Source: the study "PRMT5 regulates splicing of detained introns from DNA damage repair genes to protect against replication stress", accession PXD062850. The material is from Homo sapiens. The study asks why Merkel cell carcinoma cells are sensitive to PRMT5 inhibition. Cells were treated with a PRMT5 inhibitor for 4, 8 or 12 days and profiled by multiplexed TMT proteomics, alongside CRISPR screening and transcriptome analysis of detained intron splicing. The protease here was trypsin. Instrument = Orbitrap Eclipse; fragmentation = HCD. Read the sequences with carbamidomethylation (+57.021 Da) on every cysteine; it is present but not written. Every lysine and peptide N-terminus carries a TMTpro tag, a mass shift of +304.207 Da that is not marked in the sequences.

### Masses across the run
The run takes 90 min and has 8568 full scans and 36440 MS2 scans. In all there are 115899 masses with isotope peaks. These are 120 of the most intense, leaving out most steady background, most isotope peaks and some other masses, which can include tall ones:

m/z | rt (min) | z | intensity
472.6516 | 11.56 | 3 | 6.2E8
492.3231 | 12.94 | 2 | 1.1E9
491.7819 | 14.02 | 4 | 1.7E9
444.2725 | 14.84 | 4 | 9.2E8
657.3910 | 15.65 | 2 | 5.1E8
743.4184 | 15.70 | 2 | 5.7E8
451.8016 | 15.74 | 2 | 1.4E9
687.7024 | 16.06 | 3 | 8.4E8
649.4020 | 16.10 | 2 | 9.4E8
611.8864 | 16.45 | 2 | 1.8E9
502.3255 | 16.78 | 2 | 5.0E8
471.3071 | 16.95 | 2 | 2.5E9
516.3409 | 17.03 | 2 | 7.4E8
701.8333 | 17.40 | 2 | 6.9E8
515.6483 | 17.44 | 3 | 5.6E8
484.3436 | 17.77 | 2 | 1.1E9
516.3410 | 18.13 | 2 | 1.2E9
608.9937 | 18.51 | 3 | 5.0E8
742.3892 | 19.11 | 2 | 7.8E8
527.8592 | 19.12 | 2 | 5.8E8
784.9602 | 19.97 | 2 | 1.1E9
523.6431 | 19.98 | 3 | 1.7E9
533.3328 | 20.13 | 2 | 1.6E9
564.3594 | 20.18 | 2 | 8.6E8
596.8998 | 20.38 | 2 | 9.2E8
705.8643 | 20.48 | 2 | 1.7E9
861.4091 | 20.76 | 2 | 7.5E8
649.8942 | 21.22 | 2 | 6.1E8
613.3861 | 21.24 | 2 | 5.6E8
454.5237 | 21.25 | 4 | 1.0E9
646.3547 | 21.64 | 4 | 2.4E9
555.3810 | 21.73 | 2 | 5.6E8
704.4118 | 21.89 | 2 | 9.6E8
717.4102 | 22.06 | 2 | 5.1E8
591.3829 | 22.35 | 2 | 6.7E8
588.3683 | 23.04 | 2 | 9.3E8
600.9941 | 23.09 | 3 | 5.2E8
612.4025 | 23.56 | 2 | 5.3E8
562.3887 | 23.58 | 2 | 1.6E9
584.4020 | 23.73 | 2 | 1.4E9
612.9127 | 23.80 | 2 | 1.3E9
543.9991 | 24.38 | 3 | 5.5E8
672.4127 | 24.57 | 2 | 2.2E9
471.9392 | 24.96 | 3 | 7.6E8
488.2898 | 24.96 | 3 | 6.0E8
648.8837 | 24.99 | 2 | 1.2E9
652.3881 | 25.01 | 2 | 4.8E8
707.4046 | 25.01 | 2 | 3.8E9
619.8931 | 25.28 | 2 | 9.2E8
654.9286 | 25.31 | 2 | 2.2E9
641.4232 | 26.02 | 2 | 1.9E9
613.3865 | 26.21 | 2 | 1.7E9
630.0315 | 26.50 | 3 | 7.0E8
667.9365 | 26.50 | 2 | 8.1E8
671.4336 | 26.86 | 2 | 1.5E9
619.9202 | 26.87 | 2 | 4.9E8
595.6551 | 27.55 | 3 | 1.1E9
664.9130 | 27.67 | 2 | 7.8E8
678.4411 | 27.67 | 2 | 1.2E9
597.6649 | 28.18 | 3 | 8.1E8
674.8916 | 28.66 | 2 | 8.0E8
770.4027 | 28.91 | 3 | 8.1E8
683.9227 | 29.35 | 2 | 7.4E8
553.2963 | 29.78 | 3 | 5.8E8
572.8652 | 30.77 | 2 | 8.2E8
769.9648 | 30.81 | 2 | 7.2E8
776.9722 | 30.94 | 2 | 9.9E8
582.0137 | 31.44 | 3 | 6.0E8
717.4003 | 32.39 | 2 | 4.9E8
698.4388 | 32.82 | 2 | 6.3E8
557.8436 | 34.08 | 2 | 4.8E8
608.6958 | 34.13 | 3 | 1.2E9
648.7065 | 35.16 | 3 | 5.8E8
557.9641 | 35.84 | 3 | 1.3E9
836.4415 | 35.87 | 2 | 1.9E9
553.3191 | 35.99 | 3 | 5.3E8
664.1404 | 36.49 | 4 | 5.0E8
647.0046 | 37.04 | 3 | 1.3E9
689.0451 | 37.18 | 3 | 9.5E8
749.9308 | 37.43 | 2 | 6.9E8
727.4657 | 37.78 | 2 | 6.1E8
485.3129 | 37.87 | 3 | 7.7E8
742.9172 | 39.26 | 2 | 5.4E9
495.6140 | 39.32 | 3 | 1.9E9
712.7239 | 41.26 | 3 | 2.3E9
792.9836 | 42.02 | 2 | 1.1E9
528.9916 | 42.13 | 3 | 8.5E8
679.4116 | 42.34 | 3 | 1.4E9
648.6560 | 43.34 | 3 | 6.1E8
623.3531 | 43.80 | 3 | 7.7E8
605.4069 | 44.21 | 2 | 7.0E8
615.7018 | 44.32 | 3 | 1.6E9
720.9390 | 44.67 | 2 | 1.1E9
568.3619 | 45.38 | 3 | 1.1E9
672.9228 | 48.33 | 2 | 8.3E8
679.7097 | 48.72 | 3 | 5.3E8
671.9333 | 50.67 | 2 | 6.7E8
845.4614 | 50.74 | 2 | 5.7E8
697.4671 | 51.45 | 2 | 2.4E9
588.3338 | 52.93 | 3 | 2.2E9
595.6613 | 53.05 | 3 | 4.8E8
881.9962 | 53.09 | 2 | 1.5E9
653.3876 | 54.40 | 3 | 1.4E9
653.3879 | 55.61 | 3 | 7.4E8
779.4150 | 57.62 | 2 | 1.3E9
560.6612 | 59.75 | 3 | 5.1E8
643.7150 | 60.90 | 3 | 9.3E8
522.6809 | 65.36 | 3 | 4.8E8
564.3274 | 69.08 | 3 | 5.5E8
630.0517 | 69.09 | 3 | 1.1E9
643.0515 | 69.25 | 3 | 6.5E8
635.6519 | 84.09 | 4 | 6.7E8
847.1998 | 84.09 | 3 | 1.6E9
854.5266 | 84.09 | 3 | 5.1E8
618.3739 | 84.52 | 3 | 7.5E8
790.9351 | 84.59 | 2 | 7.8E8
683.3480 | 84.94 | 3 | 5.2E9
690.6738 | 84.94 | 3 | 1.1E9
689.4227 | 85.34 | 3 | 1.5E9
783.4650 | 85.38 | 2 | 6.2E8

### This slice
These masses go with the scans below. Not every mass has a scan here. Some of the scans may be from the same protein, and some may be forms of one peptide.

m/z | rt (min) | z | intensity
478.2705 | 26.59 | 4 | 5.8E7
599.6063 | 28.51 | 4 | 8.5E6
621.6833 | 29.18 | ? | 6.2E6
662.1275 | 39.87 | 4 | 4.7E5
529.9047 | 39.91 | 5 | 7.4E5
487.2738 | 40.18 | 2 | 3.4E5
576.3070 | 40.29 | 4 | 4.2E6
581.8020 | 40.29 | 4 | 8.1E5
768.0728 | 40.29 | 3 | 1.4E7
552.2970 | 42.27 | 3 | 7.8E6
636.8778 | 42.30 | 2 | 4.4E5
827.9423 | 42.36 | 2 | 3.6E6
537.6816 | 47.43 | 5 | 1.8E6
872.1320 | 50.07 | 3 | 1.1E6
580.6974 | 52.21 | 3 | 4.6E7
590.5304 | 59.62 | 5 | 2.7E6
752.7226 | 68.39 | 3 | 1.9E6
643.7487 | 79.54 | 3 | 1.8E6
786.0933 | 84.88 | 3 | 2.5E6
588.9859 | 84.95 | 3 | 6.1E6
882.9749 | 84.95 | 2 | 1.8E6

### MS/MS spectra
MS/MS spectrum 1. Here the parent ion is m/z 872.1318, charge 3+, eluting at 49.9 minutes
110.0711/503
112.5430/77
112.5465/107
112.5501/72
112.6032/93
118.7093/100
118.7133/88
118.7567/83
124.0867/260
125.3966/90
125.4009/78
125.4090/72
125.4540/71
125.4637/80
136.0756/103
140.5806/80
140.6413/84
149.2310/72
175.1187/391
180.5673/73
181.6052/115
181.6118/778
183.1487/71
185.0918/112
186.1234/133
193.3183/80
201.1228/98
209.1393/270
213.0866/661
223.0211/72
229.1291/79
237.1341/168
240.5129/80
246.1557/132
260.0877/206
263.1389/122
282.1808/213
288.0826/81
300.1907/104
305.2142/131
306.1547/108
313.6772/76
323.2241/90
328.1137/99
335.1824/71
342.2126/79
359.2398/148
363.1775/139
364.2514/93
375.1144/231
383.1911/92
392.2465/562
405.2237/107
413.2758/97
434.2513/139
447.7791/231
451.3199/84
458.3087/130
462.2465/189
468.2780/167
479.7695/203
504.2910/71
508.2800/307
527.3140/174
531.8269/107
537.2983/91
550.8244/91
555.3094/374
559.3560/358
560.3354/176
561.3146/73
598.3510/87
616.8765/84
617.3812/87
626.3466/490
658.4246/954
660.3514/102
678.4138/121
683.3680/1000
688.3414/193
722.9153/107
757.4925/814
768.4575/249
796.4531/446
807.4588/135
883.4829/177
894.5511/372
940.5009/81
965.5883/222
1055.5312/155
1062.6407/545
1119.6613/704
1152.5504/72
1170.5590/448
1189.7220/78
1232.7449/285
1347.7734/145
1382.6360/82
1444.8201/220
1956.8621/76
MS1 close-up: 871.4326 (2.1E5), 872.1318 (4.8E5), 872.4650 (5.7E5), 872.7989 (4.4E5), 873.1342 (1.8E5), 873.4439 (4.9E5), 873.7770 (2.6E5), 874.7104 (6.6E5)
Best hit: SYAGLSGDDPDLGPAHVVTVIAR (firm)
From: Transmembrane protein 43 (TMEM43, Q9BTV4)
Peaks accounted for:
| m/z | ion |
|---|---|
| 110.07 | Imm-H |
| 136.08 | Imm-Y |
| 175.12 | y1 |
| 185.09 | int(DP-CO) |
| 201.12 | int(LS) |
| 209.14 | int(HV-CO) |
| 213.09 | int(DP) |
| 229.13 | y2-NH3 |
| 237.13 | int(HV) |
| 246.16 | y2 |
| 260.09 | int(SGD) |
| 282.18 | int(VVT-H2O) |
| 288.08 | int(GDD) |
| 300.19 | int(VVT) |
| 305.21 | tag ion |
| 306.15 | int(PAH) |
| 328.11 | int(DDP) |
| 342.21 | y3-NH3 |
| 359.24 | y3 |
| 363.18 | int(GPAH) |
| 364.25 | a1 |
| 375.11 | int(SGDD) |
| 383.19 | int(PDLG) |
| 392.25 | b1 |
| 405.22 | int(PAHV) |
| 413.28 | int(VTVI) |
| 447.78 | y8++ |
| 458.31 | y4 |
| 504.29 | int(PAHVV) |
| 527.31 | a2 |
| 531.83 | y10++ |
| 537.30 | b2-H2O |
| 555.31 | b2 |
| 559.36 | y5 |
| 560.34 | y11++ |
| 598.35 | a3 |
| 616.88 | y12++ |
| 617.38 | y12++ 13C |
| 626.35 | b3 |
| 658.42 | y6 |
| 683.37 | b4 |
| 722.92 | y14++ |
| 757.49 | y7 |
| 768.46 | a5 |
| 796.45 | b5 |
| 883.48 | b6 |
| 894.55 | y8 |
| 940.50 | b7 |
| 965.59 | y9 |
| 1055.53 | b8 |
| 1062.64 | y10 |
| 1119.66 | y11 |
| 1152.55 | b9-H2O |
| 1170.56 | b9 |
| 1232.74 | y12 |
| 1347.77 | y13 |
| 1382.64 | b11 |
| 1444.82 | y14 |

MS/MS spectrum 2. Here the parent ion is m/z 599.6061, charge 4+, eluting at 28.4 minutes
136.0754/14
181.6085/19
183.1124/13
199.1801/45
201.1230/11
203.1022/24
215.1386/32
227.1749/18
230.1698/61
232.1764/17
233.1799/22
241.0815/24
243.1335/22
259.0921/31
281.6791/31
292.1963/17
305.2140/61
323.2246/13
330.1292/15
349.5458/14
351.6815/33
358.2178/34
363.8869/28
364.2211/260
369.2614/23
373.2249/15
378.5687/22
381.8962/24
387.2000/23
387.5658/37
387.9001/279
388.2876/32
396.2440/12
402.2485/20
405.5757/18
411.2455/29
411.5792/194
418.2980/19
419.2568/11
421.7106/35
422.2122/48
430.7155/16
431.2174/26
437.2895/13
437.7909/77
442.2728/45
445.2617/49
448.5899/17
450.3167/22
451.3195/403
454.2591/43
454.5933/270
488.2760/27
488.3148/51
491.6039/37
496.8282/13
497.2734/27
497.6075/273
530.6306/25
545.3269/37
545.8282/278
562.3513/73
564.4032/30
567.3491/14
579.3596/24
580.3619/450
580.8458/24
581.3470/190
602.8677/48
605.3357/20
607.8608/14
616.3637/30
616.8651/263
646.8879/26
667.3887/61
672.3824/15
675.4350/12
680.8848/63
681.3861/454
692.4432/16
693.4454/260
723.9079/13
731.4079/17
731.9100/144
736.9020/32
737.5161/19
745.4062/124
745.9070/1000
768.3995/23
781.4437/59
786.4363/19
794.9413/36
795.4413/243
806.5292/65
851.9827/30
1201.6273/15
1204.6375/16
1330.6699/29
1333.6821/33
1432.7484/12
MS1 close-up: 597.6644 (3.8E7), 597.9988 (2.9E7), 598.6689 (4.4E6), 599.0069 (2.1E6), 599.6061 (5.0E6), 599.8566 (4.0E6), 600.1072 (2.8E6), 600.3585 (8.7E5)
Best hit: KHTDAAEEVLLEK (firm)
From: 3-hydroxyisobutyryl-CoA hydrolase, mitochondrial (HIBCH, Q6NVY1)
Peaks accounted for:
| m/z | ion |
|---|---|
| 199.18 | int(LL-CO) |
| 215.14 | int(LE-CO) |
| 227.17 | int(LL) |
| 241.08 | int(EE-H2O) |
| 243.13 | int(LE) |
| 259.09 | int(EE) |
| 281.68 | y2-H2O++ |
| 292.20 | b2+++ |
| 305.21 | tag ion |
| 330.13 | int(AEE) |
| 364.22 | b4+++ |
| 369.26 | b1++ |
| 387.90 | b5+++ |
| 411.58 | b6+++ |
| 437.79 | b2++ |
| 451.32 | y1 |
| 454.59 | b7+++ |
| 488.31 | b3++ |
| 497.61 | b8+++ |
| 530.63 | b9+++ |
| 545.83 | b4++ |
| 562.35 | y2-H2O |
| 580.36 | y2 |
| 581.35 | b5++ |
| 607.86 | b6-H2O++ |
| 616.87 | b6++ |
| 672.38 | b7-H2O++ |
| 675.44 | y3-H2O |
| 681.39 | b7++ |
| 693.45 | y3 |
| 736.90 | b8-H2O++ |
| 737.52 | b1 |
| 745.91 | b8++ |
| 786.44 | b9-H2O++ |
| 795.44 | b9++ |
| 806.53 | y4 |
| 851.98 | b10++ |

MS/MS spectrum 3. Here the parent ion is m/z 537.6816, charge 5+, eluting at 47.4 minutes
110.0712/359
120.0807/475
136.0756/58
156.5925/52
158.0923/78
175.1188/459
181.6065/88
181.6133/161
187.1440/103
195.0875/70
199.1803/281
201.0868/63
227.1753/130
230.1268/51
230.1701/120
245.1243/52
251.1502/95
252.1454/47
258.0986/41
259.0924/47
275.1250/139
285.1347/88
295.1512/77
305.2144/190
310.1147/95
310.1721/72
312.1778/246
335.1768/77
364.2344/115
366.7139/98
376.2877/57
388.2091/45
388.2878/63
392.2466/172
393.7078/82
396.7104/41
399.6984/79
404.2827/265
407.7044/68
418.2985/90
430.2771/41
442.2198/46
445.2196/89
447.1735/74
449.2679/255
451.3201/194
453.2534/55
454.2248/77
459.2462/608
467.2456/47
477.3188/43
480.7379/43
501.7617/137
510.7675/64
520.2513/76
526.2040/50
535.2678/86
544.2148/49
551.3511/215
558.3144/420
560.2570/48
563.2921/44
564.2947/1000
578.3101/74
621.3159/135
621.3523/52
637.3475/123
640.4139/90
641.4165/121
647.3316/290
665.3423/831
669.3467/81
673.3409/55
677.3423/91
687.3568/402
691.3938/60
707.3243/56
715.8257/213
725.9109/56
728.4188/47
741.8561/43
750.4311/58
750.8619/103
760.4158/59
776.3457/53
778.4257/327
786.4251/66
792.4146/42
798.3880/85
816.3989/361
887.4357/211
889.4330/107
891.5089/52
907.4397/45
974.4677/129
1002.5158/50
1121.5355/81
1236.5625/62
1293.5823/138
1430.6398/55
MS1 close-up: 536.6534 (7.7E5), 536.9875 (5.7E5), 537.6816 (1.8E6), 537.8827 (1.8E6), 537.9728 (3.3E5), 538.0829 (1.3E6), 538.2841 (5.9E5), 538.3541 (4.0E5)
Best hit: SGDTLLLLHHGDFSAEEVFHR (firm)
From: Transmembrane protein 43 (TMEM43, Q9BTV4)
Peaks accounted for:
| m/z | ion |
|---|---|
| 110.07 | Imm-H |
| 120.08 | Imm-F |
| 156.59 | y2++ |
| 158.09 | y1-NH3 |
| 175.12 | y1 |
| 195.09 | int(HG) |
| 199.18 | int(LL-CO) |
| 201.09 | int(AE) |
| 227.18 | int(LL) |
| 230.13 | y3++ |
| 251.15 | int(LH) |
| 259.09 | int(EE) |
| 275.13 | int(HH) |
| 285.13 | int(FH) |
| 295.15 | y2-NH3 |
| 305.21 | tag ion |
| 310.11 | int(HGD) |
| 312.18 | y2 |
| 335.18 | y5-H2O++ |
| 364.23 | int(LLH) |
| 388.21 | int(LHH) |
| 392.25 | b1 |
| 399.70 | y6-H2O++ |
| 442.22 | y3-NH3 |
| 447.17 | int(HHGD) |
| 449.27 | b2 |
| 459.25 | y3 |
| 477.32 | int(LLLH) |
| 558.31 | y4 |
| 564.29 | b3 |
| 637.35 | a4 |
| 647.33 | b4-H2O |
| 665.34 | b4 |
| 669.35 | y5-H2O |
| 687.36 | y5 |
| 715.83 | y12++ |
| 750.43 | a5 |
| 760.42 | b5-H2O |
| 778.43 | b5 |
| 798.39 | y6-H2O |
| 816.40 | y6 |
| 887.44 | y7 |
| 891.51 | b6 |
| 974.47 | y8 |
| 1121.54 | y9 |
| 1236.56 | y10 |
| 1293.58 | y11 |
| 1430.64 | y12 |

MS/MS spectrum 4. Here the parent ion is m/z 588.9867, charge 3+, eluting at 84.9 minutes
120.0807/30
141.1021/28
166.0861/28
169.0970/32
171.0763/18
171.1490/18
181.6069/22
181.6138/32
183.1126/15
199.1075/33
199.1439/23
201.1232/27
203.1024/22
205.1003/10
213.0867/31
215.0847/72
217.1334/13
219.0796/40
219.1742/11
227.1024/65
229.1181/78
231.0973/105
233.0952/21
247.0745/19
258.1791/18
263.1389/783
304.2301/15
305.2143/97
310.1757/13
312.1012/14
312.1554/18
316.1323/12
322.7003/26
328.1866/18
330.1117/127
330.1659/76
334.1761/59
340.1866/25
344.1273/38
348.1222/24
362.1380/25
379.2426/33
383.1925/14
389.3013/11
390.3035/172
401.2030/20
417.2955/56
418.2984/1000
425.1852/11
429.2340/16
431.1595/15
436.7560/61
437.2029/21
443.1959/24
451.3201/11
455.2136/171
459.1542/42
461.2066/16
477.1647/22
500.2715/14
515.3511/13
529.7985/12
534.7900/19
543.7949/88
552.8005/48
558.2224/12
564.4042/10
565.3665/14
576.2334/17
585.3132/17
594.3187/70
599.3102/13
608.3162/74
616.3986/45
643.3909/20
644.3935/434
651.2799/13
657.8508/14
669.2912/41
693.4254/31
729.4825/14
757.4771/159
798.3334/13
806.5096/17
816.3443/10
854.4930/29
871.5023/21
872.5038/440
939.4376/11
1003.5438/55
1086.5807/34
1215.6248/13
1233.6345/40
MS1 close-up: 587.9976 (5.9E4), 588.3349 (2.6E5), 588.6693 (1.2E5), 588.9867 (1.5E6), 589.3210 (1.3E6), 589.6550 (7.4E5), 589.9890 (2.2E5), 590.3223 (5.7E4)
Best hit: IPELDMTEVVAPF (firm)
From: Prosaposin (PSAP, P07602)
Peaks accounted for:
| m/z | ion |
|---|---|
| 120.08 | Imm-F |
| 141.10 | int(AP-CO) |
| 166.09 | y1 |
| 169.10 | int(AP) |
| 171.15 | int(VV-CO) |
| 199.11 | int(PE-CO) |
| 199.14 | int(VV) |
| 201.12 | int(LD-CO) |
| 203.10 | int(TE-CO) |
| 205.10 | int(MT-CO) |
| 213.09 | int(TE-H2O) |
| 215.08 | int(MT-H2O) |
| 219.08 | int(DM-CO) |
| 227.10 | int(PE) |
| 229.12 | int(LD) |
| 231.10 | int(TE) |
| 233.10 | int(MT) |
| 247.07 | int(DM) |
| 263.14 | y2 |
| 305.21 | tag ion |
| 310.18 | int(EVV-H2O) |
| 312.16 | int(TEV-H2O) |
| 328.19 | int(EVV) |
| 330.11 | int(DMT-H2O) |
| 330.17 | int(TEV) |
| 334.18 | y3 |
| 340.19 | int(PEL) |
| 344.13 | int(MTE-H2O) |
| 348.12 | int(DMT) |
| 362.14 | int(MTE) |
| 390.30 | a1 |
| 418.30 | b1 |
| 429.23 | int(TEVV) |
| 455.21 | int(PELD) |
| 461.21 | int(LDMT) |
| 477.16 | int(DMTE) |
| 515.35 | b2 |
| 616.40 | a3 |
| 644.39 | b3 |
| 729.48 | a4 |
| 757.48 | b4 |
| 854.49 | b5-H2O |
| 872.50 | b5 |
| 1003.54 | b6 |
| 1086.58 | b7-H2O |
| 1215.62 | b8-H2O |
| 1233.63 | b8 |

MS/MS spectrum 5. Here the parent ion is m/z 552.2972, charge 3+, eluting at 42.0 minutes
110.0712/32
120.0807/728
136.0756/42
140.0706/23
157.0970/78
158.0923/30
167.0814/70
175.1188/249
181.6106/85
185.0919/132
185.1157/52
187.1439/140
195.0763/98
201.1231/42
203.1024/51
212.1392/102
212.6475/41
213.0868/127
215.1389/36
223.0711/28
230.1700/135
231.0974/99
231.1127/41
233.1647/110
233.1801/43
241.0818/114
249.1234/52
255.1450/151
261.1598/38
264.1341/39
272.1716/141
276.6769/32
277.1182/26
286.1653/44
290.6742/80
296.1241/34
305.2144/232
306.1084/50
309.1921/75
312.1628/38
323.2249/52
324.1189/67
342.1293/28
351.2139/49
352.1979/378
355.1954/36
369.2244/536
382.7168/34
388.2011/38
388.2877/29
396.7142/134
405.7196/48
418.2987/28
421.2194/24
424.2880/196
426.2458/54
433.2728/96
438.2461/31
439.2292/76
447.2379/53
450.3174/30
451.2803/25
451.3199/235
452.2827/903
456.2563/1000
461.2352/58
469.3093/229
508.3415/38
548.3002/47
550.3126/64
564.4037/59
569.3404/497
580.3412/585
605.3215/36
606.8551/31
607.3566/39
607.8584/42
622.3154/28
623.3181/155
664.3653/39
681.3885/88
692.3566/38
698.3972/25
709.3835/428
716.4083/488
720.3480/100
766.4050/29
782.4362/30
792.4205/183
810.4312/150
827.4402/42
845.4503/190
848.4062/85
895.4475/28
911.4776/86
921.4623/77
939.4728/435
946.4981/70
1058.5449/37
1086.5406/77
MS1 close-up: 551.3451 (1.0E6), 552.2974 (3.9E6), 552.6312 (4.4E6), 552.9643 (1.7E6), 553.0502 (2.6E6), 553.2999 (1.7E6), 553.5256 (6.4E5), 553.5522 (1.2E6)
Best hit: FQETEFLSPPR (firm)
From: Lamina-associated polypeptide 2, isoform alpha (TMPO, P42166)
Peaks accounted for:
| m/z | ion |
|---|---|
| 120.08 | Imm-F |
| 157.10 | int(SP-CO) |
| 158.09 | y1-NH3 |
| 167.08 | int(SP-H2O) |
| 175.12 | y1 |
| 185.09 | int(SP) |
| 185.12 | y3++ |
| 201.12 | int(LS) |
| 203.10 | int(ET-CO) |
| 213.09 | int(ET-H2O) |
| 231.10 | int(ET) |
| 233.16 | int(FL-CO) |
| 249.12 | int(EF-CO) |
| 255.15 | y2-NH3 |
| 261.16 | int(FL) |
| 272.17 | y2 |
| 277.12 | int(EF) |
| 305.21 | tag ion |
| 351.21 | y3-H2O |
| 352.20 | y3-NH3 |
| 369.22 | y3 |
| 424.29 | a1 |
| 438.25 | y4-H2O |
| 439.23 | y4-NH3 |
| 452.28 | b1 |
| 456.26 | y4 |
| 569.34 | y5 |
| 580.34 | b2 |
| 681.39 | a3 |
| 692.36 | b3-NH3 |
| 698.40 | y6-H2O |
| 709.38 | b3 |
| 716.41 | y6 |
| 782.44 | a4 |
| 792.42 | b4-H2O |
| 810.43 | b4 |
| 827.44 | y7-H2O |
| 845.45 | y7 |
| 911.48 | a5 |
| 921.46 | b5-H2O |
| 939.47 | b5 |
| 946.50 | y8 |
| 1058.54 | a6 |
| 1086.54 | b6 |

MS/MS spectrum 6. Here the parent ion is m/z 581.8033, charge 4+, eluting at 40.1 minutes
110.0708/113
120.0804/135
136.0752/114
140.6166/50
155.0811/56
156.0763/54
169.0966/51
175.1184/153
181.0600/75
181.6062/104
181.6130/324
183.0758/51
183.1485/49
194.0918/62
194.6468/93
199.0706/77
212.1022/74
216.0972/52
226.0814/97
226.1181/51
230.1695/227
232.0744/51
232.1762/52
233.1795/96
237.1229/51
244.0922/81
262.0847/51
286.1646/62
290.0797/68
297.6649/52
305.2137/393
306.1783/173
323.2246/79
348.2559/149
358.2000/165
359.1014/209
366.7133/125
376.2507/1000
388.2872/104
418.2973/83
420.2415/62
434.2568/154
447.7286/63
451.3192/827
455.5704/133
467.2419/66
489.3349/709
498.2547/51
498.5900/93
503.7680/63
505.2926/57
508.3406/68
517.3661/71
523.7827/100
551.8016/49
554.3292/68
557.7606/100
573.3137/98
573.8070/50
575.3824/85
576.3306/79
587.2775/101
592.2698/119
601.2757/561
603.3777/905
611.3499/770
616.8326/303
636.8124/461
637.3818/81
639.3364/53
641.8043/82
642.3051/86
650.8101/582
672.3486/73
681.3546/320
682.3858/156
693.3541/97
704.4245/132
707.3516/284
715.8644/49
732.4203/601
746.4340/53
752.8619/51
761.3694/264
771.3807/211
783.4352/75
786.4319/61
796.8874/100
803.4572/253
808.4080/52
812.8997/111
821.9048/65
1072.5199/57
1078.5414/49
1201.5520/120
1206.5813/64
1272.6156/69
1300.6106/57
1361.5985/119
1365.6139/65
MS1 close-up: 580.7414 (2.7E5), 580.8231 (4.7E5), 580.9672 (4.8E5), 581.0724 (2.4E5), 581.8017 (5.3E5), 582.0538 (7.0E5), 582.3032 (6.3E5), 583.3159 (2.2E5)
Best hit: no reliable match

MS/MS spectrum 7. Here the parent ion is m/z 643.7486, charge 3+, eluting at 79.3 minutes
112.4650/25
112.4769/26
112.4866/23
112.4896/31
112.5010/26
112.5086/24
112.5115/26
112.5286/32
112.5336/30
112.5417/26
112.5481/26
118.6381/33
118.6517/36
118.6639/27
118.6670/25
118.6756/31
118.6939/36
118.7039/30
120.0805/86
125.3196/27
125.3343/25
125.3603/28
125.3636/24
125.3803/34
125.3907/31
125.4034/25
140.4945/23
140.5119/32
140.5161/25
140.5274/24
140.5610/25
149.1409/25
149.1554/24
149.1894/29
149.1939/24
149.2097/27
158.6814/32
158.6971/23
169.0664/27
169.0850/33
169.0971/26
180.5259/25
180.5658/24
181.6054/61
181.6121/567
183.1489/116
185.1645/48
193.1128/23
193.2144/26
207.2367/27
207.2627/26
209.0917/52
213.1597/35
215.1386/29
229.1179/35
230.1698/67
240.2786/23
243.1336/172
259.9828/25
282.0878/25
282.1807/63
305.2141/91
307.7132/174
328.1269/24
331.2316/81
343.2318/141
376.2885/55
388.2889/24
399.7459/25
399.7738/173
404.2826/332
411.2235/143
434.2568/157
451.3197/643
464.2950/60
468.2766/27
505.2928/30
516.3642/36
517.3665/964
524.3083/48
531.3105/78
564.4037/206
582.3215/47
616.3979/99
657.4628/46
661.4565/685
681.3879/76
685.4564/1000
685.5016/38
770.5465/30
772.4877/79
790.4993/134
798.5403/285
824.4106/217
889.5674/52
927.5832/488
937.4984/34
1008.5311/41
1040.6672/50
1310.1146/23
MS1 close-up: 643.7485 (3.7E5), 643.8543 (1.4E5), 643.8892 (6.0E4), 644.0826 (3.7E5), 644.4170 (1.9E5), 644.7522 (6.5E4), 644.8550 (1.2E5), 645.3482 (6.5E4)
Best hit: VIPALELVEPIK (firm)
From: Prosaposin (PSAP, P07602)
Peaks accounted for:
| m/z | ion |
|---|---|
| 169.10 | int(PA) |
| 185.16 | int(LV-CO) |
| 213.16 | int(LV) |
| 215.14 | int(LE-CO) |
| 229.12 | int(VE) |
| 243.13 | int(LE) |
| 282.18 | int(IPA) |
| 305.21 | tag ion |
| 331.23 | y3++ |
| 376.29 | a1 |
| 404.28 | b1 |
| 411.22 | int(PALE) |
| 451.32 | y1 |
| 517.37 | b2 |
| 524.31 | int(PALEL) |
| 564.40 | y2 |
| 657.46 | a4 |
| 661.46 | y3 |
| 685.46 | b4 |
| 770.55 | a5 |
| 772.49 | y4-H2O |
| 790.50 | y4 |
| 798.54 | b5 |
| 889.57 | y5 |
| 927.58 | b6 |
| 1040.67 | b7 |

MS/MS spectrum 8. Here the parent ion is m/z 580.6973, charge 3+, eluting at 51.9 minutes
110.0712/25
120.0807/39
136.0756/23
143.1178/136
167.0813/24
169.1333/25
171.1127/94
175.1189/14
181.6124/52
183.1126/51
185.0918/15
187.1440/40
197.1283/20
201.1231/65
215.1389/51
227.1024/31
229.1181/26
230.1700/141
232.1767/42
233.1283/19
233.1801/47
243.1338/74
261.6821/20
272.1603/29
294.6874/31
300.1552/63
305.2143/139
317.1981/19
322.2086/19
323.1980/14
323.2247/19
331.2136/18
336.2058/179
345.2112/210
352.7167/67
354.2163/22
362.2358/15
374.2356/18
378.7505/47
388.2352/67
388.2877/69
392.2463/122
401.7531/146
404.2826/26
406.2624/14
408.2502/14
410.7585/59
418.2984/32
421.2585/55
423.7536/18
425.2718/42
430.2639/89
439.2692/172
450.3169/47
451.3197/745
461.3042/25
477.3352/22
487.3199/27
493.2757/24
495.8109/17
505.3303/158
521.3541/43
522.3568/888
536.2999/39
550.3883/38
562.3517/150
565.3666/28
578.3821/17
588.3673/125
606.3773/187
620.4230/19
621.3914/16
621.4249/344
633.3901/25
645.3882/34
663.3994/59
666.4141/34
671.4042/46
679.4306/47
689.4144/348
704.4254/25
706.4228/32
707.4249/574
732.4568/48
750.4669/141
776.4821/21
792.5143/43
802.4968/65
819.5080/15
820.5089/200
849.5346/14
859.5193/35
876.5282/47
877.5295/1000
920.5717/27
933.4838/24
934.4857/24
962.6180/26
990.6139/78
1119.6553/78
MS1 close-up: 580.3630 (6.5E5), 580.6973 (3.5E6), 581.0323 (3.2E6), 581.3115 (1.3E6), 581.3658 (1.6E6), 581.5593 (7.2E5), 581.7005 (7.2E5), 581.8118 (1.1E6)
Best hit: SLTTLGLEVAK (firm)
From: Lamina-associated polypeptide 2, isoform alpha (TMPO, P42166)
Peaks accounted for:
| m/z | ion |
|---|---|
| 143.12 | int(LG-CO) |
| 171.11 | int(LG) |
| 187.14 | int(LT-CO) |
| 197.13 | int(LT-H2O) |
| 201.12 | int(EV-CO) |
| 215.14 | int(LT) |
| 229.12 | int(EV) |
| 243.13 | int(LE) |
| 261.68 | y2++ |
| 272.16 | int(TLG) |
| 300.16 | int(GLE) |
| 305.21 | tag ion |
| 392.25 | b1 |
| 451.32 | y1 |
| 477.34 | a2 |
| 487.32 | b2-H2O |
| 505.33 | b2 |
| 522.36 | y2 |
| 578.38 | a3 |
| 588.37 | b3-H2O |
| 606.38 | b3 |
| 621.42 | y3 |
| 666.41 | y10-NH3++ |
| 679.43 | a4 |
| 689.41 | b4-H2O |
| 707.42 | b4 |
| 732.46 | y4-H2O |
| 750.47 | y4 |
| 792.51 | a5 |
| 802.50 | b5-H2O |
| 820.51 | b5 |
| 849.53 | a6 |
| 859.52 | b6-H2O |
| 877.53 | b6 |
| 920.57 | y6 |
| 962.62 | a7 |
| 990.61 | b7 |
| 1119.66 | b8 |

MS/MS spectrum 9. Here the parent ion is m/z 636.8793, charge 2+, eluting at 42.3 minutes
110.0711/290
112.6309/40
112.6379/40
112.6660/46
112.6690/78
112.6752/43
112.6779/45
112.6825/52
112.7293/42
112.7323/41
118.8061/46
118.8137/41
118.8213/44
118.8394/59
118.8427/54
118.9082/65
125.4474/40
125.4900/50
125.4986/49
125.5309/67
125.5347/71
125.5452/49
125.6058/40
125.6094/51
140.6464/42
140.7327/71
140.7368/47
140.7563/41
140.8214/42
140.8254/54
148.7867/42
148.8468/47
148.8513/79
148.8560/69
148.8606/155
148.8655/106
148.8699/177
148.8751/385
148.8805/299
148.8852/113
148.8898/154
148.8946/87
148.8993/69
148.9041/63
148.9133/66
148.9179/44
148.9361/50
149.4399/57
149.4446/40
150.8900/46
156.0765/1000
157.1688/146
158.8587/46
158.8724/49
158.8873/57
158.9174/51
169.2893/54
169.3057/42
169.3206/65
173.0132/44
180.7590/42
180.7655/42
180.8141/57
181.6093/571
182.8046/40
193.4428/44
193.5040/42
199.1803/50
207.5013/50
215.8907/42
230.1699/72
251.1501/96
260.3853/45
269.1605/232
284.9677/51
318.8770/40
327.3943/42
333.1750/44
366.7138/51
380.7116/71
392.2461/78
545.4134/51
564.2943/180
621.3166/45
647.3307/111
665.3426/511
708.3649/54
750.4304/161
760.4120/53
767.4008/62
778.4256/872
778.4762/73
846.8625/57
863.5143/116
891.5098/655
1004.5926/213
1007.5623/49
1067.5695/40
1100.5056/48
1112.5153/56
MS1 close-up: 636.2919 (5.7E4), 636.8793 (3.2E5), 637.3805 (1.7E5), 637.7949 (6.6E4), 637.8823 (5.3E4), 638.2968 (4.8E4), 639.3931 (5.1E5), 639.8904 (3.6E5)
Relative to scan 3, this peptide measures about 1411.63 Da lighter. The peaks in common include that scan's b1, b3, b4, b5 and b6.
Best hit: SGDTLLLLH (firm)
From: Transmembrane protein 43 (TMEM43, Q9BTV4)
Peaks accounted for:
| m/z | ion |
|---|---|
| 110.07 | Imm-H |
| 156.08 | y1 |
| 251.15 | y2-H2O |
| 269.16 | y2 |
| 392.25 | b1 |
| 564.29 | b3 |
| 647.33 | b4-H2O |
| 665.34 | b4 |
| 750.43 | a5 |
| 760.41 | b5-H2O |
| 778.43 | b5 |
| 863.51 | a6 |
| 891.51 | b6 |
| 1004.59 | b7 |

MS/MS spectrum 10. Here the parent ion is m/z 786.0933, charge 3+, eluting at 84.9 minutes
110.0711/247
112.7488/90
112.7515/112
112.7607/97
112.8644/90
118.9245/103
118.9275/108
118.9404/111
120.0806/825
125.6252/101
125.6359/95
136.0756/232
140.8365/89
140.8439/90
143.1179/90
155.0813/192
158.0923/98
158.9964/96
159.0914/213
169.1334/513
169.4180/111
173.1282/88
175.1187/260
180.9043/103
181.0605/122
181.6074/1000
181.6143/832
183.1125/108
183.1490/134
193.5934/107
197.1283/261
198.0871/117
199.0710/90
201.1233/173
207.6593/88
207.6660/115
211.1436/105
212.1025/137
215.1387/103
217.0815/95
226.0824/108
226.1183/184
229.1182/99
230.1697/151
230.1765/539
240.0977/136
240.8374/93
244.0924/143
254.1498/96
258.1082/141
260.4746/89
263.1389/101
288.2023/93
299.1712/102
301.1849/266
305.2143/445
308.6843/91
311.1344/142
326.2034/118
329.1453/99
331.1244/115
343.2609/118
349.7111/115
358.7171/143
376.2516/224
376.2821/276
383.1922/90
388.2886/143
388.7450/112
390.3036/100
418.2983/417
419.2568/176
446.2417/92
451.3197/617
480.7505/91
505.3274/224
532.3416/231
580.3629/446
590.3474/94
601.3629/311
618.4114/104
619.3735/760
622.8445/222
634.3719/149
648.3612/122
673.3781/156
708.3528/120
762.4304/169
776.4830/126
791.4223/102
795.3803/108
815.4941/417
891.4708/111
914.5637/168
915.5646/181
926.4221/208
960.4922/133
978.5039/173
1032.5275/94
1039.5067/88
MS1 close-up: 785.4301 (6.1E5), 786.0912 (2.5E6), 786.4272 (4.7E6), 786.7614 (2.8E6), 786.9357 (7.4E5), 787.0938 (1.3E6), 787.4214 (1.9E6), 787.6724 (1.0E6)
Best hit: LSEQESLLLLMSPSMAFR (firm)
From: Breakpoint cluster region protein (BCR, P11274)
Peaks accounted for:
| m/z | ion |
|---|---|
| 120.08 | Imm-F |
| 158.09 | y1-NH3 |
| 175.12 | y1 |
| 305.21 | tag ion |
| 390.30 | a1 |
| 418.30 | b1 |
| 505.33 | b2 |
| 634.37 | b3 |
| 708.35 | y6 |
| 762.43 | b4 |
| 795.38 | y7 |
| 891.47 | b5 |
| 926.42 | y8 |
| 960.49 | b6-H2O |
| 978.50 | b6 |
| 1039.51 | y9 |

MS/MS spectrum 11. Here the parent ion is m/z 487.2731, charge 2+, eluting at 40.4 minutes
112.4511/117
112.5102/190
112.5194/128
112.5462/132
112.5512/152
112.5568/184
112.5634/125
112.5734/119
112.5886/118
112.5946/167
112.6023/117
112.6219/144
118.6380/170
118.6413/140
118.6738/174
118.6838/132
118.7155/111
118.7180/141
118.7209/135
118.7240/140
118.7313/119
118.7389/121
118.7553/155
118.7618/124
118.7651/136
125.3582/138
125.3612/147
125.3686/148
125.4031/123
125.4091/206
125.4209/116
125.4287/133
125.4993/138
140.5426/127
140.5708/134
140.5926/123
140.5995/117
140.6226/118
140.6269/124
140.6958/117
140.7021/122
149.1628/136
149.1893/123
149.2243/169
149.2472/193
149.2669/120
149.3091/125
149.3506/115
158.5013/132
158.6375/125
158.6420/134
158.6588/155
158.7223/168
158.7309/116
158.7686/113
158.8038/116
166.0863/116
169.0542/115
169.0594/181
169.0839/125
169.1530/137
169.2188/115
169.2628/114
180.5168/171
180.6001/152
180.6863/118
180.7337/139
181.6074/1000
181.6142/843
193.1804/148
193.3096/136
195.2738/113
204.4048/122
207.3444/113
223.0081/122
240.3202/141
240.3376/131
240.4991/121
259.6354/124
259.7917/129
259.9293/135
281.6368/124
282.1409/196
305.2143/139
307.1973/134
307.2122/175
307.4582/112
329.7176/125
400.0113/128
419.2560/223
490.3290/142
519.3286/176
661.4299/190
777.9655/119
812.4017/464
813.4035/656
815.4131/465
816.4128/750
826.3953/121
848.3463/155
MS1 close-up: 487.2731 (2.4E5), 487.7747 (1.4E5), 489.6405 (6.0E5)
Best hit: no confident match

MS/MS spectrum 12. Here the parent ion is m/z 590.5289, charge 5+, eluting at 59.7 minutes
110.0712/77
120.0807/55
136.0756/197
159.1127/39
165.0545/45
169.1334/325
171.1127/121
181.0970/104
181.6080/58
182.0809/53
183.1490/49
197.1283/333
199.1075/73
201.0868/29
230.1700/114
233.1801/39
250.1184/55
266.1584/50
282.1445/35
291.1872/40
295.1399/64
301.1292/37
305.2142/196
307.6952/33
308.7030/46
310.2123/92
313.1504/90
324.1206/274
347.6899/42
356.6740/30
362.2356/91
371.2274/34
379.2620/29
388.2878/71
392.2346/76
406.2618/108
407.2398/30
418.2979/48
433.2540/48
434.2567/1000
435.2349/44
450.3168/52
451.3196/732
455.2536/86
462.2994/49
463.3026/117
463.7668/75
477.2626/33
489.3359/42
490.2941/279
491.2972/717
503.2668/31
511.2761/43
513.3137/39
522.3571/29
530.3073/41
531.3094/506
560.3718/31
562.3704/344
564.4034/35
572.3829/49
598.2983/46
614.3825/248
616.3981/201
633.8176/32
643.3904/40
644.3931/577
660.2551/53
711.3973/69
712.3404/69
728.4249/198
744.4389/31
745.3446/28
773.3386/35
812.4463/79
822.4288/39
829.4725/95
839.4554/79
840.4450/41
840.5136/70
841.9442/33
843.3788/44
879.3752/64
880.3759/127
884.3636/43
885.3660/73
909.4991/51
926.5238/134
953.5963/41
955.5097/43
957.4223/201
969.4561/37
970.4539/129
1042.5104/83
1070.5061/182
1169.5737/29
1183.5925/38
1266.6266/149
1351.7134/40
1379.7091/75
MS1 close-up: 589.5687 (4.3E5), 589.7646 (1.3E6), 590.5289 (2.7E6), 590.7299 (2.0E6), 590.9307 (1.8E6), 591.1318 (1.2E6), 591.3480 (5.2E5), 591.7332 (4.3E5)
Best hit: EPIPVLPTVHYNMGGIPTNYK (firm)
From: Succinate dehydrogenase [ubiquinone] flavoprotein subunit, mitochondrial (SDHA, P31040)
Peaks accounted for:
| m/z | ion |
|---|---|
| 110.07 | Imm-H |
| 136.08 | Imm-Y |
| 169.13 | int(PV-CO) |
| 171.11 | int(GI) |
| 181.10 | int(PT-H2O) |
| 197.13 | int(PV) |
| 199.11 | int(PT) |
| 295.14 | int(PTN-H2O) |
| 301.13 | int(HY) |
| 305.21 | tag ion |
| 307.70 | y2++ |
| 310.21 | int(IPV) |
| 313.15 | int(PTN) |
| 406.26 | a1 |
| 434.26 | b1 |
| 435.23 | int(PTVH) |
| 451.32 | y1 |
| 455.25 | y5-NH3++ |
| 463.77 | y5++ |
| 531.31 | b2 |
| 598.30 | int(PTVHY) |
| 614.38 | y2 |
| 616.40 | a3 |
| 644.39 | b3 |
| 711.40 | y3-NH3 |
| 712.34 | int(PTVHYN) |
| 728.42 | y3 |
| 812.45 | y4-NH3 |
| 829.47 | y4 |
| 840.51 | b5 |
| 909.50 | y5-NH3 |
| 926.52 | y5 |
| 953.60 | b6 |
| 955.51 | b15++ |

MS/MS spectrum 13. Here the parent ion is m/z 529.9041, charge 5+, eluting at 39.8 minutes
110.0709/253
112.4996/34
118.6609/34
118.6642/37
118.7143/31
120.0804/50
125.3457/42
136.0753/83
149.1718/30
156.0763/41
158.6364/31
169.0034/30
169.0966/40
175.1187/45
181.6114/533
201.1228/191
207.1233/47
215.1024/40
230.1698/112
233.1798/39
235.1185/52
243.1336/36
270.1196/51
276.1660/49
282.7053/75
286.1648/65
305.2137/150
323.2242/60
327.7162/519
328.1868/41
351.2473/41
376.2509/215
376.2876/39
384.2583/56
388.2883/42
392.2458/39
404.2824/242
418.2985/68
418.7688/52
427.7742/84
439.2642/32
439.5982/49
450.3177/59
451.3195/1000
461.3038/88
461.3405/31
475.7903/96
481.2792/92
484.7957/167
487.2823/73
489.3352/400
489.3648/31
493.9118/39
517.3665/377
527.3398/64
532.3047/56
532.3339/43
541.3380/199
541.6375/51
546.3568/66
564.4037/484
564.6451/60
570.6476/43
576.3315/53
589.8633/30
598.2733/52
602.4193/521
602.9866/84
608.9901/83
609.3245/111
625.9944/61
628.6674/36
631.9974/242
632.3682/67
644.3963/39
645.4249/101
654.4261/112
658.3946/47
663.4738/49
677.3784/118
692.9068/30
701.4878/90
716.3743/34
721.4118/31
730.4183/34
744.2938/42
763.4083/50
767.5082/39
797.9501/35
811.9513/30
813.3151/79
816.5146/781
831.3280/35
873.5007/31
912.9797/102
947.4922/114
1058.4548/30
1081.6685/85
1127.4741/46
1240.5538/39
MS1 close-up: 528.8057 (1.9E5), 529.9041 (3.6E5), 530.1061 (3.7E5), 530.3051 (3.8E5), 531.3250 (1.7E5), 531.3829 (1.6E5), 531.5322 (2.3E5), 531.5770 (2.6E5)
Best hit: VIHLSNLPHSGYSDSAVLK (firm)
From: Matrin-3 (MATR3, P43243)
Peaks accounted for:
| m/z | ion |
|---|---|
| 110.07 | Imm-H |
| 136.08 | Imm-Y |
| 201.12 | int(LS) |
| 207.12 | int(PH-CO) |
| 235.12 | int(PH) |
| 282.71 | y2++ |
| 305.21 | tag ion |
| 327.72 | b3++ |
| 376.29 | a1 |
| 384.26 | b4++ |
| 404.28 | b1 |
| 418.77 | b5-H2O++ |
| 427.77 | b5++ |
| 439.26 | b9+++ |
| 439.60 | b9+++ 13C |
| 451.32 | y1 |
| 475.79 | b6-H2O++ |
| 484.80 | b6++ |
| 487.28 | b11+++ |
| 517.37 | b2 |
| 532.33 | b7-H2O++ |
| 541.34 | b7++ |
| 541.64 | b12+++ |
| 564.40 | y2 |
| 570.65 | b13+++ |
| 589.86 | b8++ |
| 608.99 | b14+++ |
| 609.32 | b14+++ 13C |
| 654.43 | b3 |
| 658.39 | b9++ |
| 663.47 | y3 |
| 692.91 | b10-H2O++ |
| 721.41 | b11-H2O++ |
| 730.42 | b11++ |
| 767.51 | b4 |
| 811.95 | b12++ |
| 912.98 | b14++ |
| 947.49 | b15-H2O++ |
| 1081.67 | b7 |

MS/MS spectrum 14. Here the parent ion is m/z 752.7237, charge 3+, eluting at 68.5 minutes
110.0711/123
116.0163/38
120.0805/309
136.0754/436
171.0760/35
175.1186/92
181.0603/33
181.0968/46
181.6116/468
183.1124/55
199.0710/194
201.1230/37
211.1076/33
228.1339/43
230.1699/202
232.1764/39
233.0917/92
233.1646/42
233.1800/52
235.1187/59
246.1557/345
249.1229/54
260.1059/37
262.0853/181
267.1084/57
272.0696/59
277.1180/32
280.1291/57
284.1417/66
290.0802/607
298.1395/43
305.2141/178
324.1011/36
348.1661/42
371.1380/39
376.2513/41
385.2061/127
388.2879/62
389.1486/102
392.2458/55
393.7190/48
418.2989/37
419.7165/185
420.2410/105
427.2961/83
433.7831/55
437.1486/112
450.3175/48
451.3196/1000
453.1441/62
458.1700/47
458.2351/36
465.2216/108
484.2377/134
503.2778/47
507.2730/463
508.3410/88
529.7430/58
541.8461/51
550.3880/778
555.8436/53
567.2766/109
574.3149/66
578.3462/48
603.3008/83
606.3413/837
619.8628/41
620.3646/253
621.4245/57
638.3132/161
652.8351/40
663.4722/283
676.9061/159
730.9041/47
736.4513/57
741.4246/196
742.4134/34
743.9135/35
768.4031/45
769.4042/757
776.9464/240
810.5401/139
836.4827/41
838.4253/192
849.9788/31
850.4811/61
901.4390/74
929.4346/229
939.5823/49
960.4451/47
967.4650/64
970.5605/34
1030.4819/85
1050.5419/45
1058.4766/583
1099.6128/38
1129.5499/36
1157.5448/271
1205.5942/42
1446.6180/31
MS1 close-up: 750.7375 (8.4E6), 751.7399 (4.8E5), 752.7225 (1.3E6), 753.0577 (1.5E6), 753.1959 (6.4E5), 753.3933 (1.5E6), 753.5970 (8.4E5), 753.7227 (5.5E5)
Best hit: SDVYCEVCEFLVK (firm)
From: Prosaposin (PSAP, P07602)
Peaks accounted for:
| m/z | ion |
|---|---|
| 120.08 | Imm-F |
| 136.08 | Imm-Y |
| 249.12 | int(EF-CO) |
| 260.11 | int(VC) |
| 262.09 | int(CE-CO) |
| 272.07 | int(CE-H2O) |
| 277.12 | int(EF) |
| 290.08 | int(CE) |
| 305.21 | tag ion |
| 324.10 | int(YC) |
| 371.14 | int(CEV-H2O) |
| 389.15 | int(CEV) |
| 392.25 | b1 |
| 437.15 | int(CEF) |
| 451.32 | y1 |
| 453.14 | int(YCE) |
| 507.27 | b2 |
| 550.39 | y2 |
| 578.35 | a3 |
| 606.34 | b3 |
| 663.47 | y3 |
| 769.40 | b4 |
| 810.54 | y4 |
| 901.44 | a5 |
| 929.43 | b5 |
| 939.58 | y5 |
| 1030.48 | a6 |
| 1058.48 | b6 |
| 1099.61 | y6 |
| 1129.55 | a7 |
| 1157.54 | b7 |
| 1446.62 | b9 |

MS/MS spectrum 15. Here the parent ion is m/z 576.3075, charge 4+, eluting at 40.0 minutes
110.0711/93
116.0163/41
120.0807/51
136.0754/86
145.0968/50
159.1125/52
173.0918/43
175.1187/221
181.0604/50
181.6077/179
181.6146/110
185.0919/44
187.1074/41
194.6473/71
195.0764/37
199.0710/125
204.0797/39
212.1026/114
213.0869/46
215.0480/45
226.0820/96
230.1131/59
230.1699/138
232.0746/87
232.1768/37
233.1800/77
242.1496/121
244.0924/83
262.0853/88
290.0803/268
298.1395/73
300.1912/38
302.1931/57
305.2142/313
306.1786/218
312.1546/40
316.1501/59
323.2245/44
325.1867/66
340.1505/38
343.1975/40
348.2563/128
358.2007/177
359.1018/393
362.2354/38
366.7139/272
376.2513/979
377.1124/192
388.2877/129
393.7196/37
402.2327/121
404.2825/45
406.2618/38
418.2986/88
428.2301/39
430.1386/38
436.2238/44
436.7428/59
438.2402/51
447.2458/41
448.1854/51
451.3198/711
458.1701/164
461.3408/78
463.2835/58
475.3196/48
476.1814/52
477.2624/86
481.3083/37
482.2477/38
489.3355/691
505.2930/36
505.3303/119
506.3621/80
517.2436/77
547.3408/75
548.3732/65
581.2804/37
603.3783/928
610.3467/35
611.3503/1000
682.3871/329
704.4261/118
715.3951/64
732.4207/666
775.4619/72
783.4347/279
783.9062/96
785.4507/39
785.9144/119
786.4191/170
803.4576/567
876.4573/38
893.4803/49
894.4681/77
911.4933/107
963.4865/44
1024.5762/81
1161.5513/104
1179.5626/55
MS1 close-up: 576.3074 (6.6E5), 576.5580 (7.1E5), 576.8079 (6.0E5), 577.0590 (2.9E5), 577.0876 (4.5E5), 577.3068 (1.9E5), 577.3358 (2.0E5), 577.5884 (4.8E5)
Best hit: ALNEACESVIQTACK (firm)
From: Golgi apparatus protein 1 (GLG1, Q92896)
Peaks accounted for:
| m/z | ion |
|---|---|
| 145.10 | int(TA-CO) |
| 159.11 | int(SV-CO) |
| 173.09 | int(TA) |
| 187.11 | int(SV) |
| 204.08 | int(AC-CO) |
| 212.10 | int(QT-H2O) |
| 226.08 | int(NE-H2O) |
| 230.11 | int(QT) |
| 232.07 | int(AC) |
| 242.15 | int(IQ) |
| 244.09 | int(NE) |
| 262.09 | int(CE-CO) |
| 290.08 | int(CE) |
| 298.14 | int(ESV-H2O) |
| 300.19 | int(SVI) |
| 305.21 | tag ion |
| 306.18 | y2++ |
| 316.15 | int(ESV) |
| 325.19 | int(IQT-H2O) |
| 343.20 | int(IQT) |
| 348.26 | a1 |
| 359.10 | int(CES-H2O) |
| 376.25 | b1 |
| 377.11 | int(CES) |
| 447.25 | y5-H2O++ |
| 451.32 | y1 |
| 461.34 | a2 |
| 476.18 | int(CESV) |
| 489.34 | b2 |
| 603.38 | b3 |
| 611.35 | y2 |
| 682.39 | y3 |
| 704.43 | a4 |
| 715.40 | b4-NH3 |
| 732.42 | b4 |
| 775.46 | a5 |
| 783.43 | y4 |
| 785.45 | b5-H2O |
| 803.46 | b5 |
| 893.48 | y5-H2O |
| 894.47 | y5-NH3 |
| 911.49 | y5 |
| 963.49 | b6 |
| 1024.58 | y6 |
| 1161.55 | b8-H2O |
| 1179.56 | b8 |

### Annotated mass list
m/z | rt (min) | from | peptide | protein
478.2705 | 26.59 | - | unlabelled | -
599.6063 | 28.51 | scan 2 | KHTDAAEEVLLEK | HIBCH
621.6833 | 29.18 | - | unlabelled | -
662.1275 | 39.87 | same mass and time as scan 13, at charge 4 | VIHLSNLPHSGYSDSAVLK | MATR3
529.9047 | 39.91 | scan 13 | VIHLSNLPHSGYSDSAVLK | MATR3
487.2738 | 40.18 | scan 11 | unlabelled | -
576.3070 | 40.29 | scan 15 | ALNEACESVIQTACK | GLG1
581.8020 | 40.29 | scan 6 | unlabelled | -
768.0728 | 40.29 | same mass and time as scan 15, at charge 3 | ALNEACESVIQTACK | GLG1
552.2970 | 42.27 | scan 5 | FQETEFLSPPR | TMPO
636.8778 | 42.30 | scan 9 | SGDTLLLLH | TMEM43
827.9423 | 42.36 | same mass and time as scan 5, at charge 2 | FQETEFLSPPR | TMPO
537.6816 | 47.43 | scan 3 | SGDTLLLLHHGDFSAEEVFHR | TMEM43
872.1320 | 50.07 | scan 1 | SYAGLSGDDPDLGPAHVVTVIAR | TMEM43
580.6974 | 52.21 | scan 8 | SLTTLGLEVAK | TMPO
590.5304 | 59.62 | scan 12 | EPIPVLPTVHYNMGGIPTNYK | SDHA
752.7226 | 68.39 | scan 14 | SDVYCEVCEFLVK | PSAP
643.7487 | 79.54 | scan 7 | VIPALELVEPIK | PSAP
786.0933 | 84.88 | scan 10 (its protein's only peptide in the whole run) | LSEQESLLLLMSPSMAFR | BCR (rests on one peptide)
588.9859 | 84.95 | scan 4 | IPELDMTEVVAPF | PSAP
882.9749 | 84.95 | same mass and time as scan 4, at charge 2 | IPELDMTEVVAPF | PSAP

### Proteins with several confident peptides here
- Scans 1, 3 and 9: 3 peptides of Transmembrane protein 43 (TMEM43, Q9BTV4). These scans cover residues 244-266 and 279-299 of its 400 residues.
- Scans 4, 7 and 14: 3 peptides of Prosaposin (PSAP, P07602). These scans cover residues 159-171, 292-303 and 311-323 of its 524 residues.
- Scans 5 and 8: 2 peptides of Lamina-associated polypeptide 2, isoform alpha (TMPO, P42166). These scans cover residues 417-427 and 468-478 of its 694 residues.